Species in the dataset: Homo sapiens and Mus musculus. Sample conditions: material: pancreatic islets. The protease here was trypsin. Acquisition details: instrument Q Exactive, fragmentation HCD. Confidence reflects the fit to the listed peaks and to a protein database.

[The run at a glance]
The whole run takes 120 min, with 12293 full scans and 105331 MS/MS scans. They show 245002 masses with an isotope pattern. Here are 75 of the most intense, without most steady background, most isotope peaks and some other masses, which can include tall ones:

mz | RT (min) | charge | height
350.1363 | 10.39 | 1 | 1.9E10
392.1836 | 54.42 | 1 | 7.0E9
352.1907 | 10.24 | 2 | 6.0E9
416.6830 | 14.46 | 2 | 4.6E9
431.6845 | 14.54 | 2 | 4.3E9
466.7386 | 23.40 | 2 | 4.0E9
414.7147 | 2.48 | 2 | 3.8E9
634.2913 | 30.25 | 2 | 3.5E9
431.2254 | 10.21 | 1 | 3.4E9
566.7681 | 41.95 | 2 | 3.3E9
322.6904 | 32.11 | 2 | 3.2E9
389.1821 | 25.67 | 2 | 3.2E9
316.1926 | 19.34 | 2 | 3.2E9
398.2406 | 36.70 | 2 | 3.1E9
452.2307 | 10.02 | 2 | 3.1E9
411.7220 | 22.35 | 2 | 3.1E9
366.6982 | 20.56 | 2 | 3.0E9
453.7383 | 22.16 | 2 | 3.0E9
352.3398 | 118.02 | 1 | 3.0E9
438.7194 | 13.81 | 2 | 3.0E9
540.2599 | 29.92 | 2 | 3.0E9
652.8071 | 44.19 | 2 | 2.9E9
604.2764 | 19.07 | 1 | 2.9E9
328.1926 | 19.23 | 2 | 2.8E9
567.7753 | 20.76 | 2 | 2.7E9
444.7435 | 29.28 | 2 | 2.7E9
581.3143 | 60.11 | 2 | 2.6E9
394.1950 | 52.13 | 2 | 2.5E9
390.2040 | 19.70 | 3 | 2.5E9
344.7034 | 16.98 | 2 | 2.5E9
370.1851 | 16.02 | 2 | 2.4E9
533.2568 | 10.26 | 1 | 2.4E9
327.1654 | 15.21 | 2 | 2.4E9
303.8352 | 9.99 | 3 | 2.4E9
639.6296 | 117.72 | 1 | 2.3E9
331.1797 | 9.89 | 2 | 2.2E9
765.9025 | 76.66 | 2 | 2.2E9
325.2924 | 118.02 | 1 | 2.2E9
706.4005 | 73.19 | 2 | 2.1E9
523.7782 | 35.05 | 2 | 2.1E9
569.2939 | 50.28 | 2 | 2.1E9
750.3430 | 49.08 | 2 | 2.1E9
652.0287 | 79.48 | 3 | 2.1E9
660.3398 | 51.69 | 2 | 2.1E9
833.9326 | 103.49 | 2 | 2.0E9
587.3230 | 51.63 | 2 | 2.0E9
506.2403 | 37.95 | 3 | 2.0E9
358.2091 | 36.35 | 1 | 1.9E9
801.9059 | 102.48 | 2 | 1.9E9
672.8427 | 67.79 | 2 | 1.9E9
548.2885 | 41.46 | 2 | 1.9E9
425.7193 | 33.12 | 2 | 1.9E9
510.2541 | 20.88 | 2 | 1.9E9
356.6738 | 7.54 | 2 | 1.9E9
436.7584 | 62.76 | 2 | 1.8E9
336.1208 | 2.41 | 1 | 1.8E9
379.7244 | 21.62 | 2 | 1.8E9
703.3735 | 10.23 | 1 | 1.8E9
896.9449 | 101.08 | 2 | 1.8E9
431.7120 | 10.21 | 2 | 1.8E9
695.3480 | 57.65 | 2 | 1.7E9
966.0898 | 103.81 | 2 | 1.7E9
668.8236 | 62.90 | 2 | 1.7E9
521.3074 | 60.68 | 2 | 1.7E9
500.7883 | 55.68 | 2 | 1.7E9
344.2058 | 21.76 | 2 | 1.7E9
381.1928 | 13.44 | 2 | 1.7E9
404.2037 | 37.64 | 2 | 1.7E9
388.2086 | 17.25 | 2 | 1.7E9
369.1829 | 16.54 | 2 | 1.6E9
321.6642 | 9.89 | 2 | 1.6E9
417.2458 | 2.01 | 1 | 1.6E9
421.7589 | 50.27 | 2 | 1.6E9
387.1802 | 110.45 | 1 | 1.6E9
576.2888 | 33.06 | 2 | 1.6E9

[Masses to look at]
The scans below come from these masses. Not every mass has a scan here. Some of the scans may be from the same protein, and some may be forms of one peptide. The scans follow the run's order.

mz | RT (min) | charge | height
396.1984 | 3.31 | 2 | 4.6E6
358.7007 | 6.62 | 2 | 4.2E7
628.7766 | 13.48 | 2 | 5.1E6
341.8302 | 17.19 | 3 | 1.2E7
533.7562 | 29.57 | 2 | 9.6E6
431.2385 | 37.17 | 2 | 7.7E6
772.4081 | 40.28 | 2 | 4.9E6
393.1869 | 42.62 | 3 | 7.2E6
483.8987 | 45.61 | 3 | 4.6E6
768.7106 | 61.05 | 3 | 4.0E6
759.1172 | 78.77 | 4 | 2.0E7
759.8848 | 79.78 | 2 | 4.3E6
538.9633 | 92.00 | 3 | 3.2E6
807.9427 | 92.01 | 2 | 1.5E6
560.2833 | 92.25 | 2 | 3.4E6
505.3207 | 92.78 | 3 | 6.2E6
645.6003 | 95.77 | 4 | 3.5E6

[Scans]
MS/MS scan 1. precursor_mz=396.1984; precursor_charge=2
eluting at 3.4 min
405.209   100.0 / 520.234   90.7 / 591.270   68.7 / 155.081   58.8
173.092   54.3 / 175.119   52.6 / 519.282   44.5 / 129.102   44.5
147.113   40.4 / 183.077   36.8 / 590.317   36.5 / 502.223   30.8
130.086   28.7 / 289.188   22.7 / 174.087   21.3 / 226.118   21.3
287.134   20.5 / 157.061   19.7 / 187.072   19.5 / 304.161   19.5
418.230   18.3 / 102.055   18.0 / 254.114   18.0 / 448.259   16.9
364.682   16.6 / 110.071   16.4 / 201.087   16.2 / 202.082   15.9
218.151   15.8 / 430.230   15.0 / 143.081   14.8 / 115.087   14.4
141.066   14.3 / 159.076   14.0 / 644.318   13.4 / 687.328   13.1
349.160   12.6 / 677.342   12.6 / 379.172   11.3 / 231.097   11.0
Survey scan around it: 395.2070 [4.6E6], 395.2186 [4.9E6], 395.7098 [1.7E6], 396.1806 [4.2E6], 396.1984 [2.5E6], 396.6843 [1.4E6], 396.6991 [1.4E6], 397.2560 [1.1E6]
Peaks accounted for: y1 147.113; y2 218.151; y3 289.188; y4 418.230; y5 519.282; y6 590.317; y7 677.342; b2 202.082; y1-18 129.102; y1-17 130.086; a2 174.087; imm E 102.055
Interpretation: NSATEAAK 0.99
Protein: Exosome RNA helicase MTR4 (MTREX, P42285)

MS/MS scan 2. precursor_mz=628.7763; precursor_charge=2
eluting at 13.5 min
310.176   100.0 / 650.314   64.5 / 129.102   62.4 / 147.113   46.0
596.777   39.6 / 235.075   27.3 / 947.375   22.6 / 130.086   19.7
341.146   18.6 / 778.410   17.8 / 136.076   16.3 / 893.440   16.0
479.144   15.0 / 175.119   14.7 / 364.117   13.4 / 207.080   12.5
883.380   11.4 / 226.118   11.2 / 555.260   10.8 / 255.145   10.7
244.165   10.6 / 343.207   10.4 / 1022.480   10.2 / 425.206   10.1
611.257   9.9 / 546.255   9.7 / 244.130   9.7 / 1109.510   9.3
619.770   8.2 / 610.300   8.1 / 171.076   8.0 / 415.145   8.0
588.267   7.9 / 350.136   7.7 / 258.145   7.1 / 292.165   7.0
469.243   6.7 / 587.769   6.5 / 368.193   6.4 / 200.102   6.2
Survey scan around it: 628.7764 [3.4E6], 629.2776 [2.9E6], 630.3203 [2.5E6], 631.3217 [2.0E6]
Peaks accounted for: y1 147.113; y2 310.176; y3 425.206; y5 650.314; y6 778.410; y7 893.440; y8 1022.480; y9 1109.510; y9^2 555.260; b2 235.075; b3 364.117; b4 479.144; b8 947.375; y1-18 129.102; y1-17 130.086; y2-18 292.165; y9-18^2 546.255; b2-64 171.076; b4-64 415.145; b8-64 883.380; a2 207.080; prec-64^2 596.777; prec-18^2 619.770; int(PQ) 226.118; int(DK) 244.130; int(PQD) 341.146; int(DKPQ) 469.243; imm Y 136.076
Interpretation: M(+15.99)SEDKPQDYK 0.99
Protein: Catenin beta-1 (CTNNB1, P35222)

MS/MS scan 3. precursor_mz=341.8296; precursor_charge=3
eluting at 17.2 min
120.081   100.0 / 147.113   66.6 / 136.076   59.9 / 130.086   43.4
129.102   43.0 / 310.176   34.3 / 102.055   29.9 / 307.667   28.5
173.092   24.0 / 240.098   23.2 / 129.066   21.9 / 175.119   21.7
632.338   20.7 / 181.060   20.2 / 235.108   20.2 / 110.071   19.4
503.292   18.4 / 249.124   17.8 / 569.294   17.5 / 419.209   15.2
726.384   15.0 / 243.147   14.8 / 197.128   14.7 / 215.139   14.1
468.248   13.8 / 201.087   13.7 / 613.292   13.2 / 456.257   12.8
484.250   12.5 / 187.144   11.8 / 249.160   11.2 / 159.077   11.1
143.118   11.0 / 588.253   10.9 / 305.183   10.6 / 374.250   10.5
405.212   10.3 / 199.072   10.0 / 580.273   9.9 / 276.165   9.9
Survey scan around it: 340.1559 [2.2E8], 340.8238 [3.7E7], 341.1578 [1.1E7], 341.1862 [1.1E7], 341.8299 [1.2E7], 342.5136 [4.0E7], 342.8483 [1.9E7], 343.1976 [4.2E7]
Peaks accounted for: y1 147.113; y3 374.250; y4 503.292; y5 632.338; y1-18 129.102; y1-17 130.086; y4-18^2 243.147; y5-18^2 307.667; imm E 102.055; imm F 120.081
Interpretation: DEFEERAK 0.70; or EDFEEARK 0.10
The fragments do not clearly separate these candidates.

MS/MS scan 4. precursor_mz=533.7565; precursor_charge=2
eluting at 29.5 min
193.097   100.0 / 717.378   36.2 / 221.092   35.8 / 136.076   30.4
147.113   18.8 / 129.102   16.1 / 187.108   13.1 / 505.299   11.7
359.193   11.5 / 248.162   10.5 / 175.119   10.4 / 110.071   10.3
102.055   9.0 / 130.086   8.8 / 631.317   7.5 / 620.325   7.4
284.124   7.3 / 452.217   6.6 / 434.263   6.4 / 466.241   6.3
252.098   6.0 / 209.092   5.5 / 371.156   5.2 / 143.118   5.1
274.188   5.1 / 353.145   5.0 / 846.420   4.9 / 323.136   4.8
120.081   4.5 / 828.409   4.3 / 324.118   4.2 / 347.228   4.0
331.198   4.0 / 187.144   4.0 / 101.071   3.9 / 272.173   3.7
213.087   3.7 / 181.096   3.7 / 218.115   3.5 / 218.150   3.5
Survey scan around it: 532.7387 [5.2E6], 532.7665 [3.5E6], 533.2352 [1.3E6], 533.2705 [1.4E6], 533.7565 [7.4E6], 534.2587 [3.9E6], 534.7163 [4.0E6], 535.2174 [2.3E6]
Peaks accounted for: y1 147.113; y2 248.162; y3 347.228; y4 434.263; y5 505.299; y6 620.325; y7 717.378; y7^2 359.193; y8 846.420; b2 221.092; y1-18 129.102; y1-17 130.086; y8-18 828.409; a2 193.097; int(SV) 187.108; int(PD) 213.087; int(PDA) 284.124; int(PDAS) 371.156; imm E 102.055; imm Y 136.076
Interpretation: GYEPDASVTK 0.99
Protein: Ornithine transcarbamylase, mitochondrial (OTC, P00480)

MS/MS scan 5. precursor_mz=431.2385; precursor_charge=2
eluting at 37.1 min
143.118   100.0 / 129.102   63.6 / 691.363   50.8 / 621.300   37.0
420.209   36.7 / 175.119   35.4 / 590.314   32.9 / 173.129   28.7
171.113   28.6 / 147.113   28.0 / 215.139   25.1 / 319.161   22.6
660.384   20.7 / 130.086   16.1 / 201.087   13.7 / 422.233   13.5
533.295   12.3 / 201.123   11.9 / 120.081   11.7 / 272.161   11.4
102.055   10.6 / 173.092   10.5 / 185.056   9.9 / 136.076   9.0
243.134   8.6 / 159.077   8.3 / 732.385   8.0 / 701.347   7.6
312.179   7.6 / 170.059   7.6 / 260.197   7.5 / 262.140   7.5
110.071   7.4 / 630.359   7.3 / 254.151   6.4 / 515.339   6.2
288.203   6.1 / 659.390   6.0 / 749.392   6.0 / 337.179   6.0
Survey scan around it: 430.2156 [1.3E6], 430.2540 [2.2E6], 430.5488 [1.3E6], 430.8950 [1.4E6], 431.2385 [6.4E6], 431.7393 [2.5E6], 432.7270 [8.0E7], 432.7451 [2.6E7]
Peaks accounted for: y1 147.113; y2 262.140; y3 319.161; y4 420.209; y5 533.295; y6 590.314; y7 691.363; b2 171.113; b3 272.161; y1-18 129.102; y1-17 130.086; y7-18^2 337.179; b3-18 254.151; a2 143.118; prec-18^2 422.233; int(TG) 159.077; int(LT) 215.139
Interpretation: GLTGLTGDK 0.99
Protein: Collagen alpha-1(XVI) chain (COL16A1, Q07092)

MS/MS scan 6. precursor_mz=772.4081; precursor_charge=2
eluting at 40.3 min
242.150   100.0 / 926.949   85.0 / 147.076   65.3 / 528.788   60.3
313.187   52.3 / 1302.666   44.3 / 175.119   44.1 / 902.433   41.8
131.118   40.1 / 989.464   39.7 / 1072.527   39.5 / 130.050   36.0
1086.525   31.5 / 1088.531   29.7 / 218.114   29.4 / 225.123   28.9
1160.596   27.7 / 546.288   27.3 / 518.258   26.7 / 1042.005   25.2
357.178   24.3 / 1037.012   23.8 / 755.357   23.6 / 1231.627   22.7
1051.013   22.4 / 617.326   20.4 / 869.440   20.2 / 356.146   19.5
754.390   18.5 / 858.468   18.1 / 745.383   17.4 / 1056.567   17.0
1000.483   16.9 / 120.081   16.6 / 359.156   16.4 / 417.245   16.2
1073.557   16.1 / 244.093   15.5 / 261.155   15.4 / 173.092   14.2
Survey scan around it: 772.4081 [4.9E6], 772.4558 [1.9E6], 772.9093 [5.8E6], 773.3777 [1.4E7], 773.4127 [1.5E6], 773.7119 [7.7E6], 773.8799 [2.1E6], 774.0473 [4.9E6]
Peaks accounted for: y2 261.155; y4 518.258; y5 617.326; y6 745.383; y7 858.468; y9 1073.557; y10 1160.596; y11 1231.627; y12 1302.666; b2 242.150; b3 313.187; b2-17 225.123; int(QVE) 357.178
Interpretation: LQAASSQLQVEQNK 0.99
Protein: Filamin A-interacting protein 1-like (FILIP1L, Q4L180)
Probable second peptide in the scan: TAADVVSPGANSVDSR/2 at m/z 773.38, with b2 173.092; y1 175.119; b4 359.156; b10 869.440; y9 902.433; y10 989.464; y11 1088.531

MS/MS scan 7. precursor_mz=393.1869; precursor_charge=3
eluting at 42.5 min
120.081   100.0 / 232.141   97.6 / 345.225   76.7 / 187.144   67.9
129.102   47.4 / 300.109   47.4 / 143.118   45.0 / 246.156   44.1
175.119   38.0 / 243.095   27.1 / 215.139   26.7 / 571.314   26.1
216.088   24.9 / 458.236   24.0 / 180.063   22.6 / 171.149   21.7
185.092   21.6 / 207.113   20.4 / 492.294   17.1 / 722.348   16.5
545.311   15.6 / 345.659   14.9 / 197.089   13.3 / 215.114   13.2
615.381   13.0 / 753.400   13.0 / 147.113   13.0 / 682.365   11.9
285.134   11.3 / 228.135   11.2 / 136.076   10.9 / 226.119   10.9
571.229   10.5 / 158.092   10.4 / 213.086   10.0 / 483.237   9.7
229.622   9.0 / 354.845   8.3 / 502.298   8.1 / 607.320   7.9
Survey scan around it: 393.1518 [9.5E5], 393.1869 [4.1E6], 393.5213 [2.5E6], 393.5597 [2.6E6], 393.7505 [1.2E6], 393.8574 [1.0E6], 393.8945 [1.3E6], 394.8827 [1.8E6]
Peaks accounted for: y1 175.119; y2 232.141; y3 345.225; y4 492.294; y5 607.320; y6 722.348; y8^2 483.237; y9^3 354.845; b2 213.086; y1-17 158.092; y2-17 215.114; a2 185.092; imm F 120.081
Interpretation: DPDKDDFLGR 0.99
Protein: Extended synaptotagmin-1 (ESYT1, Q9BSJ8)

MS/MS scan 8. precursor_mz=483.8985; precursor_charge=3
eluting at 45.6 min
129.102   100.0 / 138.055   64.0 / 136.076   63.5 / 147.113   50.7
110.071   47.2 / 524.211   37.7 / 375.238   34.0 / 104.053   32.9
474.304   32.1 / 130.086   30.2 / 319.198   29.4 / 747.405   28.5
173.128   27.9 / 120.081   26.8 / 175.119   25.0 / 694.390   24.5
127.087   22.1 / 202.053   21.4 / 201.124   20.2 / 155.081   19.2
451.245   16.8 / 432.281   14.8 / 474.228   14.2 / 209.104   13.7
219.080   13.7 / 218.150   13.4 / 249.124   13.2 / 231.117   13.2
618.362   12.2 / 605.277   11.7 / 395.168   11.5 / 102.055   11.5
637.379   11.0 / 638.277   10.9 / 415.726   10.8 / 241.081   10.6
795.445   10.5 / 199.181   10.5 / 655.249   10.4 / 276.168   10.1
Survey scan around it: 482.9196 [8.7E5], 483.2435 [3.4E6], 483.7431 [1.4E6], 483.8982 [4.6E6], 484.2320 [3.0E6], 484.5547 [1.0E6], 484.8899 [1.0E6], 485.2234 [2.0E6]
Peaks accounted for: y1 175.119; y2 276.168; y3 375.238; y4 474.304; y6 694.390; y7 795.445; b2 209.104; b4 395.168; b5 524.211; b6 655.249; imm E 102.055; imm M 104.053; imm H 110.071; imm Y 136.076
Interpretation: HADAEMTGYVVTR 0.99
Protein: Mitogen-activated protein kinase 13 (MAPK13, O15264)

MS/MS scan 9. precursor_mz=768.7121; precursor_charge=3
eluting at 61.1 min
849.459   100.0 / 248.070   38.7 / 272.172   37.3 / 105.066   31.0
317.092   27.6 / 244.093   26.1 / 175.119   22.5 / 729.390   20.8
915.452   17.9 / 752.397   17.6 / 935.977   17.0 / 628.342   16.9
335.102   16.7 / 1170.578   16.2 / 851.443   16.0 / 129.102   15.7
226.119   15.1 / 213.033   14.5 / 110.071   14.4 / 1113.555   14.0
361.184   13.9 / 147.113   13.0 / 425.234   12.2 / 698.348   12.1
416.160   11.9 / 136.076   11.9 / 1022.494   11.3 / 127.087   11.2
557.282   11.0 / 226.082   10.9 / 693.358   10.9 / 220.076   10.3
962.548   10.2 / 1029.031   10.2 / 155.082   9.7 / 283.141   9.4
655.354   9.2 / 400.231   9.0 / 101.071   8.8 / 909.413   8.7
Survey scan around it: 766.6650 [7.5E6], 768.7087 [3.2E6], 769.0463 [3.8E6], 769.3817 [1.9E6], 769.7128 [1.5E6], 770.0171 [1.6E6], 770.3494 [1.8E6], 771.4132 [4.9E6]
Peaks accounted for: y1 175.119; y4 400.231; y7 655.354; y9 849.459; y9^2 425.234; y10 962.548; y19^2 935.977; y21^2 1029.031; b2 248.070; b3 335.102; b3-18 317.092; b4-18 416.160; a2 220.076; int(PAG) 226.119; imm Q 101.071; imm H 110.071
Interpretation: SC(+57.02)SVTDAVAEQGHLPPPSAPAGR 0.90
Protein: E3 ubiquitin-protein ligase NEDD4-like (NEDD4L, Q96PU5)

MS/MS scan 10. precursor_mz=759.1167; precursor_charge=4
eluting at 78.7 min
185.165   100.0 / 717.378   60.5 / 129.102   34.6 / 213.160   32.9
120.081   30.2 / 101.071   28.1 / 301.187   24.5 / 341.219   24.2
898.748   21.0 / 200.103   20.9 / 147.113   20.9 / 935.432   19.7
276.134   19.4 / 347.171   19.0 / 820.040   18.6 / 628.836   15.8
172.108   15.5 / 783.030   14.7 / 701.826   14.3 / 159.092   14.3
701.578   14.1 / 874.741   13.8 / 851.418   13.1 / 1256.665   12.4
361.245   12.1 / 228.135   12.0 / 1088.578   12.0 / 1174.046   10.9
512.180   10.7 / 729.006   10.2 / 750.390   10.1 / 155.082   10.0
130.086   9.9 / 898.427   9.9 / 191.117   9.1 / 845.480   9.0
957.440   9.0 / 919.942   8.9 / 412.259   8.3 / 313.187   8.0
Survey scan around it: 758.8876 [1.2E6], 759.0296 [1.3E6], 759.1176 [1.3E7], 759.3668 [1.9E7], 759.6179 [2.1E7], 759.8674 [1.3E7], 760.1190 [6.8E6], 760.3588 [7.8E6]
Peaks accounted for: nothing assigned
Interpretation: none found

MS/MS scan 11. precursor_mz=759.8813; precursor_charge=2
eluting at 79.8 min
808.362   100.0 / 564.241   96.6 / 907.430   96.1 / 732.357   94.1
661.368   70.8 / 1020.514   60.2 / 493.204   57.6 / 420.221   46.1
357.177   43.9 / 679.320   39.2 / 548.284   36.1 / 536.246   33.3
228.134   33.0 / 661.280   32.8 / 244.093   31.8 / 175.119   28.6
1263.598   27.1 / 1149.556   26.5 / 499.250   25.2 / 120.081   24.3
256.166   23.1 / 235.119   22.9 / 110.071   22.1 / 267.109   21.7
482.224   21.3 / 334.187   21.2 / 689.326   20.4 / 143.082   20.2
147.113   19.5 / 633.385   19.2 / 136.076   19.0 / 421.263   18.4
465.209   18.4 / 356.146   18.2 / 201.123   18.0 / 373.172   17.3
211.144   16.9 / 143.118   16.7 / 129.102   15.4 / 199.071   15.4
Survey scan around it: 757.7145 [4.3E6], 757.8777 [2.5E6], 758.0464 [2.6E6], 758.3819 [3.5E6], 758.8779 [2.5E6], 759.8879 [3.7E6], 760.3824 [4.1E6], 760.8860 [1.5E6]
Peaks accounted for: y1 175.119; y4 420.221; y6 679.320; y7 808.362; y8 907.430; y9 1020.514; y10 1149.556; y11 1263.598; b2 143.082; b3 256.166; b5 499.250; b5-17 482.224; int(LNE) 357.177
Interpretation: AALNELVEC(+57.02)VGSTR 0.99
Protein: Serine/threonine-protein phosphatase 2A 56 kDa regulatory subunit beta isoform (PPP2R5B, Q15173)

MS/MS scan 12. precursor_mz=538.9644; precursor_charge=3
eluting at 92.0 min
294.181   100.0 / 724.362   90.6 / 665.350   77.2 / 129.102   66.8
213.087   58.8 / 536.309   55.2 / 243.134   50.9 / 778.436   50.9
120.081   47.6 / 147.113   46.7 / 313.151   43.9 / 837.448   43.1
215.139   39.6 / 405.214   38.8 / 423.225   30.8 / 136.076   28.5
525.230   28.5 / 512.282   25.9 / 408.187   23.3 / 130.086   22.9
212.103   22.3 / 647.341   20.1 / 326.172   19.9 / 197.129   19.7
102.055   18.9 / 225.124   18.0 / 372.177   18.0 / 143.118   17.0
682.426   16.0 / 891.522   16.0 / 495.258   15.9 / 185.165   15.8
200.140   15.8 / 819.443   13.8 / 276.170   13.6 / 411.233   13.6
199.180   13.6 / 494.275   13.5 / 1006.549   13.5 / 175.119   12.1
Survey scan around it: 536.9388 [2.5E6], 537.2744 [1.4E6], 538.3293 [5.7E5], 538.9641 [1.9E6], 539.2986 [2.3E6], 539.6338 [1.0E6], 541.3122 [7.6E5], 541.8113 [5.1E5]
Peaks accounted for: y1 147.113; y2 294.181; y3 423.225; y4 536.309; y5 665.350; y6 778.436; y7 891.522; y8 1006.549; b2 200.140; b4 411.233; b5 512.282; b7 724.362; b8 837.448; y1-18 129.102; y1-17 130.086; y2-18 276.170; y3-18 405.214; y5-18 647.341; b5-18 494.275; b5-17 495.258; b8-18 819.443; int(PN) 212.103; int(PD) 213.087; int(LE-28) 215.139; int(LE-18) 225.124; int(LE) 243.134; int(PNT) 313.151; int(PDI) 326.172; int(EIE) 372.177; int(PNTPD) 525.230; imm E 102.055; imm F 120.081
Interpretation: KAPNTPDILEIEFK 0.99
Protein: Argininosuccinate synthase (ASS1, P00966)

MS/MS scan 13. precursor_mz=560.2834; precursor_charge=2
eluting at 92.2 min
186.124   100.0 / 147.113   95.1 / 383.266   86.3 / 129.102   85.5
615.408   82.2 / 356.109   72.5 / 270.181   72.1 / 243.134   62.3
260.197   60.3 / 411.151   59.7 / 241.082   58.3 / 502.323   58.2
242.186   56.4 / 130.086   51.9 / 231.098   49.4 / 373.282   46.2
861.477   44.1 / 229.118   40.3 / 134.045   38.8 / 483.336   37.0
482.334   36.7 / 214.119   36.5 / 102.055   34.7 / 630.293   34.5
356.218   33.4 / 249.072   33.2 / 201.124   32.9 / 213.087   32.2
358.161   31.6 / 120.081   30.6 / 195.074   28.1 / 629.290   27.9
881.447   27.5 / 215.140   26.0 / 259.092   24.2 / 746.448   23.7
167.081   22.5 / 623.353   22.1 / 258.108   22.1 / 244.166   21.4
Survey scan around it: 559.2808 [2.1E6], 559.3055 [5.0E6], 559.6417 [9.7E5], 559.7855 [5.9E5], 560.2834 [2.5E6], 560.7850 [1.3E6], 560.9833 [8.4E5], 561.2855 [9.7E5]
Peaks accounted for: y1 147.113; y2 260.197; y3 373.282; y4 502.323; y5 615.408; y6 746.448; y7 861.477; b2 259.092; y1-18 129.102; y1-17 130.086; y2-18 242.186; b2-18 241.082; b3-18 356.109; a1 102.055; a2 231.098; int(LEL) 356.218
Interpretation: EEDMLELLK 0.99
Protein: General transcription factor IIE subunit 1 (GTF2E1, P29083)

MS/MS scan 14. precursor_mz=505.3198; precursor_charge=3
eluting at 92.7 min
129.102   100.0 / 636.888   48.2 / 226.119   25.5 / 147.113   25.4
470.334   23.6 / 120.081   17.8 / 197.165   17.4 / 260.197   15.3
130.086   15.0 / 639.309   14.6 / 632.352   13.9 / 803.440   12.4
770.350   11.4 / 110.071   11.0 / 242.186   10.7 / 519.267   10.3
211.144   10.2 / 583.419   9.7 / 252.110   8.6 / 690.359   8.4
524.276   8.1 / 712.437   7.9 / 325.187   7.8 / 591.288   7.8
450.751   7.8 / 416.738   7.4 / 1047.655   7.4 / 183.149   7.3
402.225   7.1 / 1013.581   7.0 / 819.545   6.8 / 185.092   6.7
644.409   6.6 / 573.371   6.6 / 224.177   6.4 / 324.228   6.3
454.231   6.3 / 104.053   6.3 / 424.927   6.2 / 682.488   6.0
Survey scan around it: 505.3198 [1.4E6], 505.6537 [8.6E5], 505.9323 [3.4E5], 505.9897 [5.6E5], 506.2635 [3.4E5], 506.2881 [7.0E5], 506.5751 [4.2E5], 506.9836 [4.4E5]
Peaks accounted for: y1 147.113; y2 260.197; y4 470.334; y5 583.419; y6 682.488; y7 819.545; y9 1047.655; y11^2 636.888; y11^3 424.927; b2 242.186; b7^2 416.738; y1-18 129.102; y1-17 130.086; b2-18 224.177; int(LPL) 324.228; int(PQV) 325.187; int(PQVE) 454.231; int(PQVEH) 591.288; int(PQVEHV) 690.359; imm H 110.071
Interpretation: KLPQVEHVLPLLK 0.99
Protein: Exosome RNA helicase MTR4 (MTREX, P42285)

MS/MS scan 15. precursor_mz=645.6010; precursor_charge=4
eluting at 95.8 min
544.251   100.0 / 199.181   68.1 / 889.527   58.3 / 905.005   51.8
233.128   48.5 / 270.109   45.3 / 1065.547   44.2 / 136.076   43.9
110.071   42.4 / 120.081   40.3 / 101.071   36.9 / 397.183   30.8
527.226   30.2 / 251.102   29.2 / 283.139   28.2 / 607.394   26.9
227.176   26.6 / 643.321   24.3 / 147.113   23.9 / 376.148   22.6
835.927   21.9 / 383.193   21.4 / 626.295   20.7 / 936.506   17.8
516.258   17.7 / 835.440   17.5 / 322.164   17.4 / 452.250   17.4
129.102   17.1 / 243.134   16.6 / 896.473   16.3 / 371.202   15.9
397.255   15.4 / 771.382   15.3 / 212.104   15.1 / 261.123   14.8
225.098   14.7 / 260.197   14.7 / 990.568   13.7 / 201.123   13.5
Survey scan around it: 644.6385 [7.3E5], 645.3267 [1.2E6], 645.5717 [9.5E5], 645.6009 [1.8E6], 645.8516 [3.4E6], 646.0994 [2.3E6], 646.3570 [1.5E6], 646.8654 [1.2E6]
Peaks accounted for: y1 147.113; y2 260.197; y3 397.255; y5 607.394; y8 889.527; y9 990.568; y17^2 905.005; b2 212.104; b3 283.139; b4 397.183; b5 544.251; b6 643.321; b7 771.382; y1-18 129.102; b5-17 527.226; b6-17 626.295; a5 516.258; int(LS) 201.123; int(SH) 225.098; int(PGD) 270.109; int(PGDL) 383.193; imm Q 101.071; imm H 110.071; imm F 120.081
Interpretation: PNANFVQPGDLVLSHTPGQPLHIK 0.99
Protein: Filamin A-interacting protein 1-like (FILIP1L, Q4L180)

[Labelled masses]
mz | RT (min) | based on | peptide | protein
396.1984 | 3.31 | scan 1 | NSATEAAK | MTREX
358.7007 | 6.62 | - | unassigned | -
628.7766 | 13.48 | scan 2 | M(+15.99)SEDKPQDYK | CTNNB1
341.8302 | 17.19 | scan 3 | DEFEERAK (uncertain) | -
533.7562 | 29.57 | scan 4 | GYEPDASVTK | OTC
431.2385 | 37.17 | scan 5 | GLTGLTGDK | COL16A1
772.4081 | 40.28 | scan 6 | LQAASSQLQVEQNK | FILIP1L
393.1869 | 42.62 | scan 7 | DPDKDDFLGR | ESYT1
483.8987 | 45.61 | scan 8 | HADAEMTGYVVTR | MAPK13
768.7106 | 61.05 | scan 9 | SC(+57.02)SVTDAVAEQGHLPPPSAPAGR | NEDD4L
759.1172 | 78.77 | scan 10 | unassigned | -
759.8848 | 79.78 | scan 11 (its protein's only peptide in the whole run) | AALNELVEC(+57.02)VGSTR | PPP2R5B (rests on one peptide)
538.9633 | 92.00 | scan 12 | KAPNTPDILEIEFK | ASS1
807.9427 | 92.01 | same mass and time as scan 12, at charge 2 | KAPNTPDILEIEFK | ASS1
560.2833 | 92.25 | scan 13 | EEDMLELLK | GTF2E1
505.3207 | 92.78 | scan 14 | KLPQVEHVLPLLK | MTREX
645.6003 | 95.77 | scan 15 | PNANFVQPGDLVLSHTPGQPLHIK | FILIP1L

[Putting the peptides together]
- Scans 1 and 14: 2 peptides of Exosome RNA helicase MTR4 (MTREX, P42285). These scans cover residues 437-449 and 709-716 of its 1042 residues.
- Scans 6 and 15: 2 peptides of Filamin A-interacting protein 1-like (FILIP1L, Q4L180). These scans cover residues 518-531 and 882-905 of its 1135 residues.